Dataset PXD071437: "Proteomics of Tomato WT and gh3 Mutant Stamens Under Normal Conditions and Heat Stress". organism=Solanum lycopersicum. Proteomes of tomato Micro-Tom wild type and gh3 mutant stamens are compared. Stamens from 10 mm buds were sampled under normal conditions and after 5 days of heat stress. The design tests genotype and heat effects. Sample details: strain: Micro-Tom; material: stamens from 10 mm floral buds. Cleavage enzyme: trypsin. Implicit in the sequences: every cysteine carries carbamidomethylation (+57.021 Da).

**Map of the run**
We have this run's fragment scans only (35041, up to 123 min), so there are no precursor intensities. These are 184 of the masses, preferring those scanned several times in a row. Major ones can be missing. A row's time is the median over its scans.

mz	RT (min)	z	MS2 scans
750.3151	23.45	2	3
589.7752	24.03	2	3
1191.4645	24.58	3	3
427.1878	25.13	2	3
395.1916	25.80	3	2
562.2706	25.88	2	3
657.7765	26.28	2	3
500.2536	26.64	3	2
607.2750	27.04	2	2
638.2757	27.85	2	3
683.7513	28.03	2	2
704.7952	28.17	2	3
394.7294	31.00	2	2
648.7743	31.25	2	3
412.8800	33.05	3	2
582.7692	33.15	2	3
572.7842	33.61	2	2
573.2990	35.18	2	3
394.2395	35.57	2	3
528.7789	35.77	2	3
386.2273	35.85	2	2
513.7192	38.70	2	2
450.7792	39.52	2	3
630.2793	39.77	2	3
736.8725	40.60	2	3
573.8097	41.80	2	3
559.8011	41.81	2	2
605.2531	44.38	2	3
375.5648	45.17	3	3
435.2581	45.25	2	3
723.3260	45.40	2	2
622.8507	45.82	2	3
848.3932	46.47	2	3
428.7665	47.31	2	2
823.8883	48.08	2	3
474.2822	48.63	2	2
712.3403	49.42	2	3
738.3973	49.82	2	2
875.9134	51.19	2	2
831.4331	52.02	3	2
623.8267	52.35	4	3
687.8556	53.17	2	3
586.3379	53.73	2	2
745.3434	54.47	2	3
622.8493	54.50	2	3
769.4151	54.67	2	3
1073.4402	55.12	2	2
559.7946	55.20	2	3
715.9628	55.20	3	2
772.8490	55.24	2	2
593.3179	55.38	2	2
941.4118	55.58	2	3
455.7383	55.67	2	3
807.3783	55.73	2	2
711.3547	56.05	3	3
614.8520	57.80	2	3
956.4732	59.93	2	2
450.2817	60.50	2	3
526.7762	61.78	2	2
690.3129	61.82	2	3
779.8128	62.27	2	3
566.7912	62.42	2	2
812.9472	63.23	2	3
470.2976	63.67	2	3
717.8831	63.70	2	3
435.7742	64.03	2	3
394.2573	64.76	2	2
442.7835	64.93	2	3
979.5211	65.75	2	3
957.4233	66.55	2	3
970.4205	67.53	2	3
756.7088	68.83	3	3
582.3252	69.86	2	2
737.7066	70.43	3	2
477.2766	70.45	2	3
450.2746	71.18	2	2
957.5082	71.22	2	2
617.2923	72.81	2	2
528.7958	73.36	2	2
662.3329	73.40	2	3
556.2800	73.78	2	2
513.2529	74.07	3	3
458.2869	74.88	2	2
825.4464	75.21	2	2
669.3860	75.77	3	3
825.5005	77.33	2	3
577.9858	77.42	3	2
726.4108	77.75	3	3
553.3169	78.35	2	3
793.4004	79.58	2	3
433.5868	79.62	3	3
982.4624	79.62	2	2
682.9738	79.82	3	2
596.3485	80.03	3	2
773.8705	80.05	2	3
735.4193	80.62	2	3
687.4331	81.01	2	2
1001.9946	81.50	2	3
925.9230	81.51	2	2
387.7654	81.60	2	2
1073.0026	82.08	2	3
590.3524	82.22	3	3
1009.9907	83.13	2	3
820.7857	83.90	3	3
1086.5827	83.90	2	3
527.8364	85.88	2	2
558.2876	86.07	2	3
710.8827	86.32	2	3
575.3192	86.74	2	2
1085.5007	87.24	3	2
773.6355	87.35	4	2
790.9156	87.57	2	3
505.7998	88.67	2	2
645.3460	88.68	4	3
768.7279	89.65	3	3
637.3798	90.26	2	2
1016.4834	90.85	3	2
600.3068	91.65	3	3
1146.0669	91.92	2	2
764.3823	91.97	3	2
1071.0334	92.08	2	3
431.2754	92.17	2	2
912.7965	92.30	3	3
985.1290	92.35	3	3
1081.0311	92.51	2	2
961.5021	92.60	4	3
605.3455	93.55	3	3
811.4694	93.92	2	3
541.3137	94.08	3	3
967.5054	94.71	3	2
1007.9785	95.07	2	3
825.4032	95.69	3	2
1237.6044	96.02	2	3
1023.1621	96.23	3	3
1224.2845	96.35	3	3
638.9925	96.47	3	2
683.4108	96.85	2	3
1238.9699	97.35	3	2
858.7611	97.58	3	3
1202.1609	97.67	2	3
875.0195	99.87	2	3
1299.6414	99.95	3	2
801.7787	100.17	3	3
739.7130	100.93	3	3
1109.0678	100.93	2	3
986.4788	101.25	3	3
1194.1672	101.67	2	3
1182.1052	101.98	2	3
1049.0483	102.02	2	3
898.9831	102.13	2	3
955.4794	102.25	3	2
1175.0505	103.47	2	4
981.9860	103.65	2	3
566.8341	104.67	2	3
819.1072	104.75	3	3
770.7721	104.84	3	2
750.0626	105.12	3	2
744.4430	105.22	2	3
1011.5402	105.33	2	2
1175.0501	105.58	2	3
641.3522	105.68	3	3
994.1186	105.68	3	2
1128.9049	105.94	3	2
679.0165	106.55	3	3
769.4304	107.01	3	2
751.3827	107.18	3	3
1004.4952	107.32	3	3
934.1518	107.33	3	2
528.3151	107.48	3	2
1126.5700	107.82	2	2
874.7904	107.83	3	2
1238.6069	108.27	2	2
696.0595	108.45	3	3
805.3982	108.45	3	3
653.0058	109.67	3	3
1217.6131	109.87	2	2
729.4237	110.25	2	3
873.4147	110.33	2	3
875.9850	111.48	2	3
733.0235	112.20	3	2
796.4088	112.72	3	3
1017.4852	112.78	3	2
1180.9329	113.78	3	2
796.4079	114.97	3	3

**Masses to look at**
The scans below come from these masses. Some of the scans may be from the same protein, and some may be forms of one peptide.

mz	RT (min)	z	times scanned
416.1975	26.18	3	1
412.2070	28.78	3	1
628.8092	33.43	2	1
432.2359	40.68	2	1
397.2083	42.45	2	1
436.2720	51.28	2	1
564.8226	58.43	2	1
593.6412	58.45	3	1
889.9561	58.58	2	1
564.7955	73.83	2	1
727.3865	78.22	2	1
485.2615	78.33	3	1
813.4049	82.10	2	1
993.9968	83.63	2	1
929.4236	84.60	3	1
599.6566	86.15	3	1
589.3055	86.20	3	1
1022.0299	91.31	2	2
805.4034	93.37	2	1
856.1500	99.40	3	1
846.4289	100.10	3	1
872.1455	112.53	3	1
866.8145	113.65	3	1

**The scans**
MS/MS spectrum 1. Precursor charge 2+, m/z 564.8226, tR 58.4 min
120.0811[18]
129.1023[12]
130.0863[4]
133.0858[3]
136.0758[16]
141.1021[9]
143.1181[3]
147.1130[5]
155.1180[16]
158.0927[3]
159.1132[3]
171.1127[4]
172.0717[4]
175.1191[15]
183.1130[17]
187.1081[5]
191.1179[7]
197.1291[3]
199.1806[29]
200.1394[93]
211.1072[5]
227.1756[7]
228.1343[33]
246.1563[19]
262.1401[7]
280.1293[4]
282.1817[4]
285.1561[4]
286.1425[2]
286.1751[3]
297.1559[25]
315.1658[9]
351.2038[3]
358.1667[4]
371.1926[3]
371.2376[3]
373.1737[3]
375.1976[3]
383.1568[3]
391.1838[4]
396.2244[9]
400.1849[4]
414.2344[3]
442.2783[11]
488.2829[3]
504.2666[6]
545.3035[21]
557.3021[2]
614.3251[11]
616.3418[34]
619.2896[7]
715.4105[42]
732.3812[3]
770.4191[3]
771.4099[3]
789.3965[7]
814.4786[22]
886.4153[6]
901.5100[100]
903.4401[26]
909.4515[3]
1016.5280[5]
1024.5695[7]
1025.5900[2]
Peak identities: 901.5100 (y9), 200.1394 (a2), 715.4105 (y7), 616.3418 (y6), 228.1343 (b2), 297.1559 (b3-H2O), 814.4786 (y8), 545.3035 (y5), 246.1563 (y2), 175.1191 (y1), 315.1658 (b3), 396.2244 (b4-H2O), 211.1072 (b2-NH3), 187.1081 (internal-SV), 171.1127 (internal-VA), 159.1132 (internal-SV-CO), 488.2829 (y4), 375.1976 (y3), 158.0927 (y1-NH3), 143.1181 (internal-VA-CO), 414.2344 (b4), 286.1751 (internal-SVV), 371.1926 (internal-AGIE)
Suggested sequence: NISVVAGIEAR
Probability: 99%
Protein: adenine phosphoribosyltransferase (A0A3Q7H1L7)

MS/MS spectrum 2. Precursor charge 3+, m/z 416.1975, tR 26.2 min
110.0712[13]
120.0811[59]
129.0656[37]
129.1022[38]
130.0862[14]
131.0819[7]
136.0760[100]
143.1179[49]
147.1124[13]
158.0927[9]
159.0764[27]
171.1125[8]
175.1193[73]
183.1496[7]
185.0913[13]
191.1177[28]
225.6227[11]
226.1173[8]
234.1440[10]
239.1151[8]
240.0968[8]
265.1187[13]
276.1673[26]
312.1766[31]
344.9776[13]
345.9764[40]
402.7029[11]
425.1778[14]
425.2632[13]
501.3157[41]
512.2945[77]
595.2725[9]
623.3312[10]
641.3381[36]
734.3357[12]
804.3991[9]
Peak identities: 136.0760 (imm(Y)), 512.2945 (y4), 175.1193 (y1), 641.3381 (y5), 312.1766 (y2), 425.1778 (b4-H2O), 110.0712 (imm(H)), 425.2632 (y3), 402.7029 (y6^2+), 623.3312 (y5-H2O), 804.3991 (y6), 158.0927 (y1-NH3), 240.0968 (b2-NH3), 239.1151 (b2-H2O)
Suggested sequence: QQGEYESIHR
Probability: 50%
Other contenders: QQGEYESLHR (prob. 50%)
The sequence fits with Ile and with Leu.
Protein: AB hydrolase-1 domain-containing protein (LOC101262038, A0A3Q7HZ99)

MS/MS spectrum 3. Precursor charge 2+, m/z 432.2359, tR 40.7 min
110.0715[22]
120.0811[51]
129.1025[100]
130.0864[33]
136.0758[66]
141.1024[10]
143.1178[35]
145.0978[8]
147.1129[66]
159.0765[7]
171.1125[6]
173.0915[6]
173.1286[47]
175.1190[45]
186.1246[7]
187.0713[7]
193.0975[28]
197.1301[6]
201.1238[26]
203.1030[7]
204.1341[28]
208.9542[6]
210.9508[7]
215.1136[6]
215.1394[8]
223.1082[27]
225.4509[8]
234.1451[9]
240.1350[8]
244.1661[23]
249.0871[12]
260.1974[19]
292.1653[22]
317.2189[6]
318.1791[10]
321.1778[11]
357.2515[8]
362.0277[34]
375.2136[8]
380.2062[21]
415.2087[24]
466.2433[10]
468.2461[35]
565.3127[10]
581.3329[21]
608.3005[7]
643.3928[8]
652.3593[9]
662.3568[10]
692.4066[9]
Peak identities: 129.1025 (y1-H2O), 147.1129 (y1), 120.0811 (imm(F)), 468.2461 (y4), 130.0864 (y1-NH3), 581.3329 (y5), 321.1778 (y3), 234.1451 (y2), 375.2136 (y7^2+)
Suggested sequence: NPAIFSSK
Probability: 98%
Protein: AB hydrolase-1 domain-containing protein (LOC101262038, A0A3Q7HZ99)

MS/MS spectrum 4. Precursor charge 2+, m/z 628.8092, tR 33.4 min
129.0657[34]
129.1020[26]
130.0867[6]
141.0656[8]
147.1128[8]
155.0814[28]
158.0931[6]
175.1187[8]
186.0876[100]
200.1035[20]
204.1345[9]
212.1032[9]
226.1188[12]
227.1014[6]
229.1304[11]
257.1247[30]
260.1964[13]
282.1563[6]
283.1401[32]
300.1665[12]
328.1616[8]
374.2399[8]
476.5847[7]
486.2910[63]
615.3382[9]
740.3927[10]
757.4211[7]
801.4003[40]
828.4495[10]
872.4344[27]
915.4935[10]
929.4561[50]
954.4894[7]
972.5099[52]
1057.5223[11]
Peak identities: 186.0876 (internal-GAG), 486.2910 (y4), 929.4561 (y9), 801.4003 (y7), 129.0657 (b2), 257.1247 (b4), 872.4344 (y8), 129.1020 (y1-H2O), 200.1035 (b3), 260.1964 (y2), 300.1665 (a5), 1057.5223 (y11), 229.1304 (a4), 615.3382 (y5), 147.1128 (y1), 328.1616 (b5), 227.1014 (internal-EP), 130.0867 (y1-NH3)
Suggested sequence: GAAGAGAGEEPELK
Probability: 99%
Protein: adenine phosphoribosyltransferase (A0A3Q7H1L7)

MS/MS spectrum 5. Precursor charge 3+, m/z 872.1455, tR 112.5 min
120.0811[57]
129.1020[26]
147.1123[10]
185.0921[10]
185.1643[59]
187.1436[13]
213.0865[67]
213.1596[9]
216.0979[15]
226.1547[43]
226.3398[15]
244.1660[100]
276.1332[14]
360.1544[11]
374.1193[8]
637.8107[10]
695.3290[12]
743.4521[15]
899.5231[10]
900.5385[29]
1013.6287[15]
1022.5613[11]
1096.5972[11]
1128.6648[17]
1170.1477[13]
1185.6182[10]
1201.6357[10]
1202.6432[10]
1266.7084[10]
Peak identities: 244.1660 (y2), 213.0865 (internal-PD), 185.1643 (a2), 120.0811 (imm(F)), 226.1547 (y2-H2O), 900.5385 (y8), 129.1020 (y1-H2O), 1128.6648 (y10), 1013.6287 (y9), 276.1332 (internal-FQ), 360.1544 (internal-PDF), 1201.6357 (y21^2+), 147.1123 (y1), 185.0921 (internal-PD-CO), 213.1596 (b2)
Suggested sequence: VIPDFPKPGIM(ox)FQDITTLLLDPK
Probability: 90%
Protein: adenine phosphoribosyltransferase (A0A3Q7H1L7)

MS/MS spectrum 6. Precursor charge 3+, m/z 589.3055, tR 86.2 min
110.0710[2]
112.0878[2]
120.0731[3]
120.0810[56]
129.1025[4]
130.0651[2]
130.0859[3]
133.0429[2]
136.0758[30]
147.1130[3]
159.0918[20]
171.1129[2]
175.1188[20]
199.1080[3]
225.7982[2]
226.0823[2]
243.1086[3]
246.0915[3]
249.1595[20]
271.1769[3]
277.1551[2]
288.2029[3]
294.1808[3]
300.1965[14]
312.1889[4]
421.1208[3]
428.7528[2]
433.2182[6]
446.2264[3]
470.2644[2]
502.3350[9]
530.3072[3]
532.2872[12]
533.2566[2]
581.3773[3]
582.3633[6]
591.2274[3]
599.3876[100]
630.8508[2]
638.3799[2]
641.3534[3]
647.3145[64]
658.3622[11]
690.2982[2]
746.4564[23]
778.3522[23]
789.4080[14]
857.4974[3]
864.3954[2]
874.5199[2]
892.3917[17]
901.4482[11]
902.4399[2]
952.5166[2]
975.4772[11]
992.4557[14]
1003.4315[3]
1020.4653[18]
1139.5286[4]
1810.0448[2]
Peak identities: 599.3876 (y5), 647.3145 (b5), 120.0810 (imm(F)), 746.4564 (y6), 778.3522 (b6), 175.1188 (y1), 1020.4653 (b8), 892.3917 (b7), 992.4557 (a8), 300.1965 (y5^2+), 532.2872 (b4), 502.3350 (y4), 433.2182 (b3), 582.3633 (y5-NH3), 312.1889 (internal-PTL), 581.3773 (y5-H2O), 294.1808 (internal-PTL-H2O), 1003.4315 (b8-NH3), 246.0915 (internal-MN), 199.1080 (internal-PT), 243.1086 (internal-NQ), 271.1769 (y2-NH3), 288.2029 (y2), 874.5199 (y7), 171.1129 (internal-PT-CO), 428.7528 (y7-H2O^2+), 112.0878 (imm(R-NH3))
Suggested sequence: RFEVDMNQFPTLLR
Probability: 99%
Protein: glutathione transferase (LOC101248052, A0A3Q7EQY6)

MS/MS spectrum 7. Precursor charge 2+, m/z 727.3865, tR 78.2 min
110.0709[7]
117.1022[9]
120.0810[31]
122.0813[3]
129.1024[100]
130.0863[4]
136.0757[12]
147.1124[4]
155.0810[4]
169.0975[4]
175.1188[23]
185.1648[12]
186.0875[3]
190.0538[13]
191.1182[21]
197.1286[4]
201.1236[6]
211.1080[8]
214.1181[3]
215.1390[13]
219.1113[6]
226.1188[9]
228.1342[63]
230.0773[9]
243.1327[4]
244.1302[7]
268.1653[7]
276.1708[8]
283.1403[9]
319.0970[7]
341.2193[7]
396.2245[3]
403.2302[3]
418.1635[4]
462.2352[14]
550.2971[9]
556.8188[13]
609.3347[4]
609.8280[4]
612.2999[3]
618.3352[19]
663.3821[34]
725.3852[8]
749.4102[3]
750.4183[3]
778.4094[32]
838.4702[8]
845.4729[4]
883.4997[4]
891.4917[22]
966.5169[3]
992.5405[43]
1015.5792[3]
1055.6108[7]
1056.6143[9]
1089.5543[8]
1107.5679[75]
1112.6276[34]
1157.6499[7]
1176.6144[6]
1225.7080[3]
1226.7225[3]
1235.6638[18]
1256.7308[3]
Peak identities: 1107.5679 (y9), 992.5405 (y8), 663.3821 (y5), 778.4094 (y6), 120.0810 (imm(F)), 175.1188 (y1), 891.4917 (y7), 191.1182 (a2), 618.3352 (y10^2+), 1235.6638 (y10), 462.2352 (b4), 215.1390 (internal-TI), 550.2971 (y4), 1089.5543 (y9-H2O), 276.1708 (internal-FK), 244.1302 (internal-KD), 219.1113 (b2), 609.8280 (y10-NH3^2+), 609.3347 (y10-H2O^2+), 197.1286 (internal-TI-H2O), 403.2302 (y3)
Suggested sequence: AFKDTIDLFVER
Probability: 99%
Protein: adenine phosphoribosyltransferase (A0A3Q7H1L7)
Likely also present: VQLPGLSQELLQK, 2+, precursor 726.92. Ions: 147.1124 (y1), 228.1342 (b2), 341.2193 (b3), 845.4729 (y7), 1015.5792 (y9), 1112.6276 (y10), 1225.7080 (y11)

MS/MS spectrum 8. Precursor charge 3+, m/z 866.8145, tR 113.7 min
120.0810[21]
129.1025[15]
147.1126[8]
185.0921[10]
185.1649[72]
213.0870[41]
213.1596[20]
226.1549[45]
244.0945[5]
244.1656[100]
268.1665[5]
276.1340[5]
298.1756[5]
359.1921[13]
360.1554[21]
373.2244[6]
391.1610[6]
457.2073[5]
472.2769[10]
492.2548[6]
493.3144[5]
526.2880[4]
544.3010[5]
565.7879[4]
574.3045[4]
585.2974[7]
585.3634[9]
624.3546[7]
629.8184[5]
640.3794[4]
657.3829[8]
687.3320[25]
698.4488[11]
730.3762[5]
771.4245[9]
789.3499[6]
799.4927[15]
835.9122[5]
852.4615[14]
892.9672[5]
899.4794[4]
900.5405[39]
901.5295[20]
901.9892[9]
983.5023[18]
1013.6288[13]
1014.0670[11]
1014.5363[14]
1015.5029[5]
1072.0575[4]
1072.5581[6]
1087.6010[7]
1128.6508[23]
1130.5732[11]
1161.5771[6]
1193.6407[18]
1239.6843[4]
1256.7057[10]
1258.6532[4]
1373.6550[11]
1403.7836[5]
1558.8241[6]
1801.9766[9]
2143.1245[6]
Compared with scan 5, the neutral mass is about 15.99 Da lighter. Shared peaks include that scan's b2, y1, y2, y8, y9 and y10. Moved by the same mass, divided by the ion's charge: that scan's y21^2+ to 1193.6407.
Peak identities: 244.1656 (y2), 185.1649 (a2), 226.1549 (y2-H2O), 213.0870 (internal-PD), 900.5405 (y8), 1128.6508 (y10), 120.0810 (imm(F)), 360.1554 (internal-PDF), 213.1596 (b2), 1193.6407 (y21^2+), 129.1025 (y1-H2O), 799.4927 (y7), 1013.6288 (y9), 359.1921 (y3), 1014.0670 (y18^2+), 698.4488 (y6), 1256.7057 (y11), 185.0921 (internal-PD-CO), 472.2769 (y4), 585.3634 (y5), 1801.9766 (y16), 147.1126 (y1), 1087.6010 (y19^2+), 624.3546 (internal-PKPGIM), 373.2244 (internal-FPK), 391.1610 (internal-FQD), 1403.7836 (y12), 276.1340 (internal-FQ), 244.0945 (internal-QD), 493.3144 (internal-PKPGI), 457.2073 (internal-PDFP), 268.1665 (internal-PGI), 1239.6843 (y11-NH3)
Suggested sequence: VIPDFPKPGIMFQDITTLLLDPK
Probability: 99%
Protein: adenine phosphoribosyltransferase (A0A3Q7H1L7)

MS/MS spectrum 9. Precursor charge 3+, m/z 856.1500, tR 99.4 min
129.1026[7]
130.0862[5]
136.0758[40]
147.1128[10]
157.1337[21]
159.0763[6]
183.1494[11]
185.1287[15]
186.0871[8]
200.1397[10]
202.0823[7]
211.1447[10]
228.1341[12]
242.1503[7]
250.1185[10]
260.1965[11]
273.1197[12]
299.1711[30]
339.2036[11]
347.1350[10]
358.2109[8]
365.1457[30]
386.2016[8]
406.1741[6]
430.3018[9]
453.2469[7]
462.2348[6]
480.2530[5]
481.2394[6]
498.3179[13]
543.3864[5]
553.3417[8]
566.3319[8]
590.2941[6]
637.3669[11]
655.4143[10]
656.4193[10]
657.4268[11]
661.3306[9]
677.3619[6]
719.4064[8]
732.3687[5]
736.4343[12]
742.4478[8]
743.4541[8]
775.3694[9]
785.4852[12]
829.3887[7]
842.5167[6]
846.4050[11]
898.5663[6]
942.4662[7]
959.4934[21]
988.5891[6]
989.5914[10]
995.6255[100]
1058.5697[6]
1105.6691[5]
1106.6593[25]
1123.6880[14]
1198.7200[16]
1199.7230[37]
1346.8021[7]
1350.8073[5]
Peak identities: 995.6255 (y9), 136.0758 (imm(Y)), 299.1711 (b3), 1106.6593 (y10-NH3), 157.1337 (a2), 959.4934 (b9), 185.1287 (b2), 1123.6880 (y10), 498.3179 (y9^2+), 228.1341 (internal-IN), 785.4852 (y7), 273.1197 (internal-SAN), 637.3669 (internal-PLQNLA), 657.4268 (y6), 183.1494 (internal-PL-CO), 339.2036 (internal-IQP), 260.1965 (y2), 846.4050 (b8), 200.1397 (internal-IN-CO), 211.1447 (internal-PL), 147.1128 (y1), 661.3306 (b6), 430.3018 (y4), 386.2016 (internal-SANI), 186.0871 (internal-AN), 566.3319 (internal-PLQNL), 942.4662 (b9-NH3), 829.3887 (b8-NH3), 242.1503 (internal-IQ), 453.2469 (internal-NIQP), 129.1026 (y1-H2O), 406.1741 (internal-NYQ), 159.0763 (internal-SA), 898.5663 (y8), 1058.5697 (b10), 590.2941 (b5), 462.2348 (b4), 1350.8073 (y12), 543.3864 (y5), 732.3687 (b7), 130.0862 (y1-NH3)
Suggested sequence: AINYQAANIVSANIQPLQNLAVLK
Probability: 99%
Protein: glutathione transferase (LOC101248052, A0A3Q7EQY6)

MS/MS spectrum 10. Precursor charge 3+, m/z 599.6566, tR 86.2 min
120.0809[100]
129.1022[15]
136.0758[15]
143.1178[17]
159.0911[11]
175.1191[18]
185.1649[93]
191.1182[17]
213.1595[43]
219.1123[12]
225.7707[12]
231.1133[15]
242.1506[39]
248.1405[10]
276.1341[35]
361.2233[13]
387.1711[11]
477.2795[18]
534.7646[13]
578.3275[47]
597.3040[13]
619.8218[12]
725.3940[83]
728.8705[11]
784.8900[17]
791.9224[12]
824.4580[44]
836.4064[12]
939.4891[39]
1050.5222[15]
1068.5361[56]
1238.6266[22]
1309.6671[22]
Peak identities: -
Suggested sequence: no peptide assigned

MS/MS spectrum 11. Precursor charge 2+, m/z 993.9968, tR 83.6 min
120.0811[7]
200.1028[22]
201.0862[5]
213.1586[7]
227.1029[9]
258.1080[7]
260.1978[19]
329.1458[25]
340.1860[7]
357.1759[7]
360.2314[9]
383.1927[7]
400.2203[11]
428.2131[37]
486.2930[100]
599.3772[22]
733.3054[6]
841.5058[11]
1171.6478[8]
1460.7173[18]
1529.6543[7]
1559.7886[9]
Peak identities: 486.2930 (y4), 428.2131 (b5), 329.1458 (b4), 599.3772 (y5), 200.1028 (b3), 260.1978 (y2), 1460.7173 (y12), 841.5058 (y7), 400.2203 (a5), 1559.7886 (y13), 227.1029 (internal-PE), 1171.6478 (y10), 258.1080 (internal-GAE), 340.1860 (internal-EIP), 213.1586 (internal-VI), 357.1759 (internal-GAEV), 201.0862 (internal-AE)
Suggested sequence: AGAEVVECACVIEIPELK
Probability: 99%
Protein: a variant or close relative of adenine phosphoribosyltransferase (A0A3Q7H1L7)

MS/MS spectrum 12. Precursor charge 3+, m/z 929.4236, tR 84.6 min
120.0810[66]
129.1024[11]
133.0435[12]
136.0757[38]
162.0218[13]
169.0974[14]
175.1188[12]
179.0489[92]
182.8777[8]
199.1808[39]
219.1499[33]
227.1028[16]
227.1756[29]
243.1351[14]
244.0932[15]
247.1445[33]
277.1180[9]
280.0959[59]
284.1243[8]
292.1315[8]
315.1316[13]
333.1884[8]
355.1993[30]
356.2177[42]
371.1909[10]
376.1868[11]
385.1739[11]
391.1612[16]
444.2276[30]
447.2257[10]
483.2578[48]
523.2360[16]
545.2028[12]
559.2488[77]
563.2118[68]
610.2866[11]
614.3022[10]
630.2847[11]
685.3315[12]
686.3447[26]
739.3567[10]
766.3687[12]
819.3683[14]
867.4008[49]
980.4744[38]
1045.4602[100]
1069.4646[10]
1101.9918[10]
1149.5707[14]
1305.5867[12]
Peak identities: 1045.4602 (y9), 179.0489 (y1), 559.2488 (internal-PAFQD), 563.2118 (y5), 120.0810 (imm(F)), 280.0959 (y2), 867.4008 (b7), 483.2578 (internal-PEKQ), 136.0757 (imm(Y)), 980.4744 (b8), 219.1499 (a2), 247.1445 (b2), 444.2276 (internal-PAFQ), 355.1993 (internal-PEK), 523.2360 (y9^2+), 227.1028 (internal-PE), 391.1612 (internal-FQD), 244.0932 (internal-QD), 169.0974 (internal-PA), 243.1351 (internal-EL), 819.3683 (y7), 315.1316 (internal-QDA), 133.0435 (imm(C(cam))), 545.2028 (y5-H2O), 376.1868 (b3), 385.1739 (internal-PDAT), 610.2866 (b5), 630.2847 (internal-PAFQDA), 447.2257 (b4), 371.1909 (internal-QEL), 277.1180 (internal-FE), 292.1315 (internal-YQ), 284.1243 (internal-PDA)
Suggested sequence: VFEAYQELPAFQDAMPEKQPDATC picked at isotope +1
Probability: 90%
Protein: glutathione transferase (LOC101248052, A0A3Q7EQY6)

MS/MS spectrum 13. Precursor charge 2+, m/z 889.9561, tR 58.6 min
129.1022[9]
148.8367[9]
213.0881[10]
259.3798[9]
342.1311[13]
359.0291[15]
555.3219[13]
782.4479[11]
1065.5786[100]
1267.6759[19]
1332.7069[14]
Peak identities: 1065.5786 (y9), 1267.6759 (y11), 555.3219 (y5), 342.1311 (internal-PDE), 782.4479 (y7), 213.0881 (internal-PD), 129.1022 (y1-H2O)
Suggested sequence: IGPDETTPWVQGHITK
Probability: 90%
Protein: glutathione transferase (LOC101248052, A0A3Q7EQY6)

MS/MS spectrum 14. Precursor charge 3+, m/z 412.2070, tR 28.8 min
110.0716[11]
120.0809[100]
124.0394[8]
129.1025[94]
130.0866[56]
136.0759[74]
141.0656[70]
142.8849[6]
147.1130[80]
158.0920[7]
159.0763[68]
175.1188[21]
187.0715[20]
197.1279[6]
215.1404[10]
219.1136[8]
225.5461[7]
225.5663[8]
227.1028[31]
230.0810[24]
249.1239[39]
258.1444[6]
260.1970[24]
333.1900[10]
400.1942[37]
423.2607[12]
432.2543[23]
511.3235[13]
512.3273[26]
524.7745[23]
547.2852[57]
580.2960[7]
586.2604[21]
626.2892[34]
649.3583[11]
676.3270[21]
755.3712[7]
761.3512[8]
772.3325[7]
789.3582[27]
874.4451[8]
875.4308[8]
Peak identities: 129.1025 (y1-H2O), 147.1130 (y1), 136.0759 (imm(Y)), 159.0763 (a2), 130.0866 (y1-NH3), 400.1942 (internal-QRD), 260.1970 (y2), 524.7745 (y8^2+), 586.2604 (b5), 187.0715 (b2), 423.2607 (y3), 649.3583 (y5), 580.2960 (y9-H2O^2+)
Suggested sequence: GEQRDPEYLK
Probability: 99%
Protein: glutathione transferase (LOC101248052, A0A3Q7EQY6)

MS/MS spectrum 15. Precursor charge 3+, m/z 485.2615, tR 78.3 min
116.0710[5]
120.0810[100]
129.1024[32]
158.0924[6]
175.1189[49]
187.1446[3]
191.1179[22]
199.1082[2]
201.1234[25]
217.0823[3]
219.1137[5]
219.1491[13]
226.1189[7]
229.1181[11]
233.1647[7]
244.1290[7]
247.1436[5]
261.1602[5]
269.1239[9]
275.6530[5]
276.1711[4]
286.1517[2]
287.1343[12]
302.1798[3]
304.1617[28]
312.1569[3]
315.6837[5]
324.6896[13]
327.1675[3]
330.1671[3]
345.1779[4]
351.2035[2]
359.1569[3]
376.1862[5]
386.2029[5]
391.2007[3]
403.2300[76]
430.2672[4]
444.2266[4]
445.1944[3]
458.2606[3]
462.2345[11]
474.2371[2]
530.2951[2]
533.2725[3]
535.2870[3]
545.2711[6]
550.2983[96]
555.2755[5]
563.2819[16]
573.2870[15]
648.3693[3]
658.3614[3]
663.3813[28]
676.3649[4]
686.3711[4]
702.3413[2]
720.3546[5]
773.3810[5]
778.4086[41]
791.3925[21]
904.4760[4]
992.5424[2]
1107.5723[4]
Same neutral mass as scan 7, in a different charge state and at about the same time. Shared peaks include that scan's b4, y1, y3, y4, y5, y6, y8 and y9.
Peak identities: 120.0810 (imm(F)), 550.2983 (y4), 403.2300 (y3), 175.1189 (y1), 778.4086 (y6), 304.1617 (y2), 663.3813 (y5), 201.1234 (internal-ID-CO), 191.1179 (a2), 791.3925 (b7), 563.2819 (b5), 219.1491 (internal-FV-CO), 287.1343 (y2-NH3), 462.2345 (b4), 229.1181 (internal-ID), 244.1290 (internal-KD), 233.1647 (internal-LF-CO), 545.2711 (b5-H2O), 158.0924 (y1-NH3), 219.1137 (b2), 376.1862 (internal-DLF), 773.3810 (b7-H2O), 247.1436 (internal-FV), 386.2029 (y3-NH3), 275.6530 (y4^2+), 261.1602 (internal-LF), 444.2266 (b4-H2O), 676.3649 (b6), 904.4760 (b8), 276.1711 (internal-FK), 1107.5723 (y9), 345.1779 (internal-KDT), 312.1569 (internal-DTI-H2O), 658.3614 (b6-H2O), 533.2725 (y4-NH3), 327.1675 (internal-KDT-H2O), 445.1944 (internal-DTID), 217.0823 (internal-DT), 330.1671 (internal-DTI), 648.3693 (a6), 458.2606 (internal-KDTI), 391.2007 (internal-FKD), 535.2870 (a5), 286.1517 (y2-H2O), 992.5424 (y8)
Suggested sequence: AFKDTIDLFVER
Probability: 99%
Protein: adenine phosphoribosyltransferase (A0A3Q7H1L7)

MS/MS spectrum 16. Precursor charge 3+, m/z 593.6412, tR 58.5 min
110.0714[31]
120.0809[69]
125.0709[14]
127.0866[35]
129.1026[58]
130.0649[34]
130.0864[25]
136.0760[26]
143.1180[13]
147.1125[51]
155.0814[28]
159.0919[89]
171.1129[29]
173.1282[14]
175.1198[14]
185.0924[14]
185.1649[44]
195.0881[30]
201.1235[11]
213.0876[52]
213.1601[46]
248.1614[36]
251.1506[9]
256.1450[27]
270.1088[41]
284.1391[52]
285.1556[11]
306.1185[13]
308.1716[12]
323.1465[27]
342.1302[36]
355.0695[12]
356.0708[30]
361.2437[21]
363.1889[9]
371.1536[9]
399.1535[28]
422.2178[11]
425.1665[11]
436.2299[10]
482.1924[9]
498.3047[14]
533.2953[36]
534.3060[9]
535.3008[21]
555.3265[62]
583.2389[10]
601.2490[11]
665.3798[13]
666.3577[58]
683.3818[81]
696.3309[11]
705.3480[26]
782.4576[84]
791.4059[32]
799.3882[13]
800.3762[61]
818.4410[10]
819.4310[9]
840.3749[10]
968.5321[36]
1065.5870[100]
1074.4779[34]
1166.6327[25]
The same neutral mass as scan 13, in a different charge state and at about the same time. Shared peaks include that scan's y5, y7 and y9.
Peak identities: 1065.5870 (y9), 159.0919 (imm(W)), 782.4576 (y7), 683.3818 (y6), 555.3265 (y5), 666.3577 (y6-NH3), 129.1026 (y1-H2O), 213.0876 (internal-PD), 284.1391 (internal-PW), 147.1125 (y1), 270.1088 (internal-GPD), 342.1302 (internal-PDE), 248.1614 (y2), 968.5321 (y8), 533.2953 (y9^2+), 127.0866 (internal-GP-CO), 110.0714 (imm(H)), 195.0881 (internal-GH), 171.1129 (b2), 155.0814 (internal-GP), 399.1535 (internal-GPDE), 256.1450 (internal-PW-CO), 323.1465 (internal-QGH), 705.3480 (internal-PWVQGH), 130.0864 (y1-NH3), 1166.6327 (y10), 361.2437 (y3), 498.3047 (y4), 185.0924 (internal-PD-CO), 665.3798 (y6-H2O), 143.1180 (a2), 308.1716 (internal-GHI), 422.2178 (internal-VQGH), 285.1556 (internal-VQG), 436.2299 (internal-QGHI), 251.1506 (internal-HI)
Suggested sequence: IGPDETTPWVQGHITK
Probability: 99%
Protein: glutathione transferase (LOC101248052, A0A3Q7EQY6)

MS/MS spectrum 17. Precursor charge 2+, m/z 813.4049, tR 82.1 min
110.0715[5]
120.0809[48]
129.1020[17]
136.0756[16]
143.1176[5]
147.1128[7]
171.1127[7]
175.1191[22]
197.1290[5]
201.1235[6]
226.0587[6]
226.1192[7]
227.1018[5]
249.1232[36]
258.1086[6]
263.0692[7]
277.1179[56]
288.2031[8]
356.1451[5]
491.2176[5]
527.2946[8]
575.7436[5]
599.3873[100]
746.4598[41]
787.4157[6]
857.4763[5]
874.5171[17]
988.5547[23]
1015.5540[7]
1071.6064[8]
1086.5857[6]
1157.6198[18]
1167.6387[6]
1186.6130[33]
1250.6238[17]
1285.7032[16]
Relative to scan 6, the neutral mass is about 140.10 Da lighter. Shared peaks include that scan's y1, y2, y5, y6 and y7.
Peak identities: 599.3873 (y5), 277.1179 (b2), 120.0809 (imm(F)), 746.4598 (y6), 249.1232 (a2), 988.5547 (y8), 175.1191 (y1), 1250.6238 (y10), 874.5171 (y7), 288.2031 (y2), 263.0692 (internal-DM(ox)), 857.4763 (y7-NH3), 491.2176 (b4)
Suggested sequence: FEVDM(ox)NQFPTLLR
Probability: 99%
Protein: glutathione transferase (LOC101248052, A0A3Q7EQY6)

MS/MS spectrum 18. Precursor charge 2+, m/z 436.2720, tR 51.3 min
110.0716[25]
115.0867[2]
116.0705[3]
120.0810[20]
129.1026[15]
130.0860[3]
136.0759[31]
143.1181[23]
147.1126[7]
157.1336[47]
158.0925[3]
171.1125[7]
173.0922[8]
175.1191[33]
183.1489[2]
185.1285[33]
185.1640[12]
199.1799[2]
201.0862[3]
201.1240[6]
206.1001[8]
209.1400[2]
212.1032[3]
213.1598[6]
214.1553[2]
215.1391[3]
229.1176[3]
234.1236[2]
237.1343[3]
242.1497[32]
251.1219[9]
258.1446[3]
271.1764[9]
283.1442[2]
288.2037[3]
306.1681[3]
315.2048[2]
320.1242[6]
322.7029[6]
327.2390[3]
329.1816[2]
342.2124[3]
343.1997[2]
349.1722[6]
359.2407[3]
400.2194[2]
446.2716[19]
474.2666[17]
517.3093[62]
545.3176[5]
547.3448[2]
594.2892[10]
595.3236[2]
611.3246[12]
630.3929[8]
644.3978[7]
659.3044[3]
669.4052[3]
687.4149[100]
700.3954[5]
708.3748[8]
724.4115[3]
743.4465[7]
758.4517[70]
Peak identities: 687.4149 (y7), 758.4517 (y8), 517.3093 (y5), 157.1336 (a2), 175.1191 (y1), 185.1285 (b2), 242.1497 (b3), 143.1181 (internal-GI-CO), 446.2716 (y4), 271.1764 (y2-NH3), 630.3929 (y6), 171.1125 (internal-GI), 158.0925 (y1-NH3), 342.2124 (y3-NH3), 359.2407 (y3), 288.2037 (y2), 669.4052 (y7-H2O), 343.1997 (internal-IASA), 329.1816 (internal-GIAS), 214.1553 (a3)
Suggested sequence: IAGIASAIR
Probability: 99%
Protein: adenine phosphoribosyltransferase (A0A3Q7H1L7)

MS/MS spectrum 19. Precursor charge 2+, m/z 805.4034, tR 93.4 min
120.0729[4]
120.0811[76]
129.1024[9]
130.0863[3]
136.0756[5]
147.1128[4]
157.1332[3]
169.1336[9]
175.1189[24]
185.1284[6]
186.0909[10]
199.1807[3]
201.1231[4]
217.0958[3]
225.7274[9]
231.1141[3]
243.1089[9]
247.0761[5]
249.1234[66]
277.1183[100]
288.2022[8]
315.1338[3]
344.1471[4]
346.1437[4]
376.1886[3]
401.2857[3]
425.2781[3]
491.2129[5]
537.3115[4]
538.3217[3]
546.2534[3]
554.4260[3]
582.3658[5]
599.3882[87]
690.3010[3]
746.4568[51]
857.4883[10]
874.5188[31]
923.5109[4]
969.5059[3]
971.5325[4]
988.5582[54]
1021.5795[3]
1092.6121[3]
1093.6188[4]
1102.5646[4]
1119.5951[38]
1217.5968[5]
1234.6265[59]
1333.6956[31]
Compared with scan 17, this peptide measures about 16.00 Da lighter. Recurring here: scan 17's b2, b4, y1, y2, y5, y6, y7 and y8. Moved by the same mass: that scan's y10 to 1234.6265.
Peak identities: 277.1183 (b2), 599.3882 (y5), 120.0811 (imm(F)), 249.1234 (a2), 1234.6265 (y10), 988.5582 (y8), 746.4568 (y6), 1119.5951 (y9), 1333.6956 (y11), 874.5188 (y7), 175.1189 (y1), 857.4883 (y7-NH3), 243.1089 (internal-NQ), 288.2022 (y2), 491.2129 (b4), 1217.5968 (y10-NH3), 582.3658 (y5-NH3), 247.0761 (internal-DM), 1102.5646 (y9-NH3), 344.1471 (internal-EVD), 971.5325 (y8-NH3), 346.1437 (internal-VDM), 425.2781 (internal-PTLL), 401.2857 (y3), 376.1886 (b3)
Suggested sequence: FEVDMNQFPTLLR
Probability: 99%
Protein: glutathione transferase (LOC101248052, A0A3Q7EQY6)

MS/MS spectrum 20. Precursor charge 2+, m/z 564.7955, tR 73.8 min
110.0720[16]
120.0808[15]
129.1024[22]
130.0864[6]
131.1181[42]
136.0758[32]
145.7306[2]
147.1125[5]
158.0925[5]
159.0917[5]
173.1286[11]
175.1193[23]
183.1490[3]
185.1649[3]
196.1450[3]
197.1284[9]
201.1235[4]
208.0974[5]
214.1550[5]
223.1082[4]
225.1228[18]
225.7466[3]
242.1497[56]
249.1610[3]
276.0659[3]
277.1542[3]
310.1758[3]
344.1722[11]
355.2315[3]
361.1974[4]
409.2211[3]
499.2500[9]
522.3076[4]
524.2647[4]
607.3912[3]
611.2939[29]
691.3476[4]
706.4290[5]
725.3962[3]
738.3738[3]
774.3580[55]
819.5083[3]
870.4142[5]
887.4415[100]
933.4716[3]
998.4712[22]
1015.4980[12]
Peak identities: 887.4415 (y6), 242.1497 (b2), 774.3580 (y5), 136.0758 (imm(Y)), 611.2939 (y4), 175.1193 (y1), 998.4712 (y7-NH3), 225.1228 (b2-NH3), 1015.4980 (y7), 344.1722 (y2-NH3), 499.2500 (y7-H2O^2+), 214.1550 (a2), 159.0917 (imm(W)), 158.0925 (y1-NH3), 870.4142 (y6-NH3), 361.1974 (y2), 524.2647 (y3), 277.1542 (internal-LY), 355.2315 (b3), 249.1610 (internal-LY-CO)
Suggested sequence: LQLYSYWR
Probability: 99%
Protein: glutathione transferase (LOC101248052, A0A3Q7EQY6)

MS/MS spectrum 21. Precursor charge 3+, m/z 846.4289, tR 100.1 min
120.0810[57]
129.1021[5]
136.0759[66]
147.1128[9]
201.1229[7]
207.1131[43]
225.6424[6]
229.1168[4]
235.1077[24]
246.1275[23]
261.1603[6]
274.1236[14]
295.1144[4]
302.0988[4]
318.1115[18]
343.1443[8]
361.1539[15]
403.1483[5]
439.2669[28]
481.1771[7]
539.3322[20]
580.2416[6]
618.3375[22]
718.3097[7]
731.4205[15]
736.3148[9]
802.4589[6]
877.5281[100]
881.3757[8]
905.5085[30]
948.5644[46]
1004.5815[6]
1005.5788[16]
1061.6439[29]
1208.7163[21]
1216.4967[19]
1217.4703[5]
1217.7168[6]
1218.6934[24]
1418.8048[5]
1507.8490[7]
Peak identities: 877.5281 (y8), 136.0759 (imm(Y)), 120.0810 (imm(F)), 948.5644 (y9), 207.1131 (a2), 1061.6439 (y10), 439.2669 (y8^2+), 235.1077 (b2), 618.3375 (internal-PQIHAA), 1208.7163 (y11), 539.3322 (y5), 318.1115 (internal-MAD), 147.1128 (y1), 736.3148 (b7), 881.3757 (b8-H2O), 201.1229 (internal-EV-CO), 481.1771 (internal-YMAD), 718.3097 (b7-H2O), 261.1603 (internal-LF), 1418.8048 (y13-H2O), 403.1483 (internal-TGDE), 129.1021 (y1-H2O), 302.0988 (internal-GDE), 229.1168 (internal-EV)
Suggested sequence: YATGDEVYMADLFLAPQIHAAIK
Probability: 90%
Protein: glutathione transferase (LOC101248052, A0A3Q7EQY6)

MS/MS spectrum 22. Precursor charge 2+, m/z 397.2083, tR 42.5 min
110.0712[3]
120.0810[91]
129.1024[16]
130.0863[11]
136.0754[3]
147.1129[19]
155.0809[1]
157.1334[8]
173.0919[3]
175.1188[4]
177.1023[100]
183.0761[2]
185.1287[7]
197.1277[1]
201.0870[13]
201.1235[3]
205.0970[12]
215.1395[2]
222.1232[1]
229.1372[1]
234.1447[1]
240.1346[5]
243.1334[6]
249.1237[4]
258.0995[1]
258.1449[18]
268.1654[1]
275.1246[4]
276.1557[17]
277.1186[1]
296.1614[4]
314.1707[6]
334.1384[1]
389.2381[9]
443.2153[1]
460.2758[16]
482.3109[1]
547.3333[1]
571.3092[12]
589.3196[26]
Peak identities: 177.1023 (a2), 120.0810 (imm(F)), 589.3196 (y5), 147.1129 (y1), 258.1449 (y2-H2O), 276.1557 (y2), 129.1024 (y1-H2O), 460.2758 (y4), 201.0870 (internal-EA), 205.0970 (b2), 571.3092 (y5-H2O), 130.0863 (y1-NH3), 389.2381 (y3), 157.1334 (internal-AL-CO), 185.1287 (internal-AL), 314.1707 (internal-EAL), 243.1334 (internal-LE), 296.1614 (internal-EAL-H2O), 249.1237 (internal-FE-CO), 173.0919 (internal-EA-CO), 215.1395 (internal-LE-CO), 183.0761 (internal-EA-H2O), 334.1384 (b3), 443.2153 (internal-EALE), 277.1186 (internal-FE)
Suggested sequence: GFEALEK
Probability: 98%
Protein: glutathione transferase (LOC101248052, A0A3Q7EQY6)

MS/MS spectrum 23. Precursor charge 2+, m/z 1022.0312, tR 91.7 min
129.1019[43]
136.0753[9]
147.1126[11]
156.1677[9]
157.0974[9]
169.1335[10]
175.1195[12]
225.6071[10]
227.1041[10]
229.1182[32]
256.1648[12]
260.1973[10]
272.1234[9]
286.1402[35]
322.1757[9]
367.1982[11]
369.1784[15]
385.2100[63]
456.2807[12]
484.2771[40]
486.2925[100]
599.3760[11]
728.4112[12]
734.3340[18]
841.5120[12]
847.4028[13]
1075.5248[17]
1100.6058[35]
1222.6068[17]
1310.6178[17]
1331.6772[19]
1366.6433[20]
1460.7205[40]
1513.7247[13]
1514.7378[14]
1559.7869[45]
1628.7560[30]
Peak identities: 486.2925 (y4), 385.2100 (b4), 1559.7869 (y13), 129.1019 (a2), 1460.7205 (y12), 484.2771 (b5), 286.1402 (internal-GVE), 1100.6058 (y9), 229.1182 (internal-VE), 1331.6772 (y11), 841.5120 (y7), 456.2807 (a5), 728.4112 (y6), 256.1648 (b3), 599.3760 (y5), 147.1126 (y1), 367.1982 (b4-H2O), 260.1973 (y2), 227.1041 (internal-PE), 157.0974 (b2)
Suggested sequence: VGVEVVECACVIELPELK
Probability: 99%
Protein: adenine phosphoribosyltransferase (A0A3Q7H1L7)

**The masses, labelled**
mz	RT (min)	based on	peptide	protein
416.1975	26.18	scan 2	QQGEYESIHR (I or L uncertain)	AB hydrolase-1 domain-containing protein (A0A3Q7HZ99)
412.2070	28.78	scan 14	GEQRDPEYLK	glutathione transferase (A0A3Q7EQY6)
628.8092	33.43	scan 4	GAAGAGAGEEPELK	adenine phosphoribosyltransferase (A0A3Q7H1L7)
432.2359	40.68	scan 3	NPAIFSSK	AB hydrolase-1 domain-containing protein (A0A3Q7HZ99)
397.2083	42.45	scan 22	GFEALEK	glutathione transferase (A0A3Q7EQY6)
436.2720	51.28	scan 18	IAGIASAIR	adenine phosphoribosyltransferase (A0A3Q7H1L7)
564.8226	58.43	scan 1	NISVVAGIEAR	adenine phosphoribosyltransferase (A0A3Q7H1L7)
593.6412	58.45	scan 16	IGPDETTPWVQGHITK	glutathione transferase (A0A3Q7EQY6)
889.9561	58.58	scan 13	IGPDETTPWVQGHITK	glutathione transferase (A0A3Q7EQY6)
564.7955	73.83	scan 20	LQLYSYWR	glutathione transferase (A0A3Q7EQY6)
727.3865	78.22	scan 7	AFKDTIDLFVER	adenine phosphoribosyltransferase (A0A3Q7H1L7)
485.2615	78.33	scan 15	AFKDTIDLFVER	adenine phosphoribosyltransferase (A0A3Q7H1L7)
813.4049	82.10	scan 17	FEVDM(ox)NQFPTLLR	glutathione transferase (A0A3Q7EQY6)
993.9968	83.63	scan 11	AGAEVVECACVIEIPELK	a variant or close relative of adenine phosphoribosyltransferase (A0A3Q7H1L7)
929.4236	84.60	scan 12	VFEAYQELPAFQDAMPEKQPDATC picked at isotope +1	glutathione transferase (A0A3Q7EQY6)
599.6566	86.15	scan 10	unassigned	-
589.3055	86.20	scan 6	RFEVDMNQFPTLLR	glutathione transferase (A0A3Q7EQY6)
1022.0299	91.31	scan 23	VGVEVVECACVIELPELK	adenine phosphoribosyltransferase (A0A3Q7H1L7)
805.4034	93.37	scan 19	FEVDMNQFPTLLR	glutathione transferase (A0A3Q7EQY6)
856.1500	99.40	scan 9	AINYQAANIVSANIQPLQNLAVLK	glutathione transferase (A0A3Q7EQY6)
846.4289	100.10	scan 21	YATGDEVYMADLFLAPQIHAAIK	glutathione transferase (A0A3Q7EQY6)
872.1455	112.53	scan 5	VIPDFPKPGIM(ox)FQDITTLLLDPK	adenine phosphoribosyltransferase (A0A3Q7H1L7)
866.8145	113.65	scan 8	VIPDFPKPGIMFQDITTLLLDPK	adenine phosphoribosyltransferase (A0A3Q7H1L7)

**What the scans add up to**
- Scans 1, 4, 5, 7, 8, 11, 15, 18 and 23: 7 peptides of adenine phosphoribosyltransferase (A0A3Q7H1L7) or of its close relatives.
- Scans 2 and 3: 2 peptides of AB hydrolase-1 domain-containing protein (LOC101262038, A0A3Q7HZ99). These scans cover residues 252-259 and 279-288 of its 370 residues.
- Scans 6, 9, 12, 13, 14, 16, 17, 19, 20, 21 and 22: 9 peptides of glutathione transferase (LOC101248052, A0A3Q7EQY6). These scans cover residues 11-18, 46-55, 100-123, 129-151 and 160-220 of its 220 residues.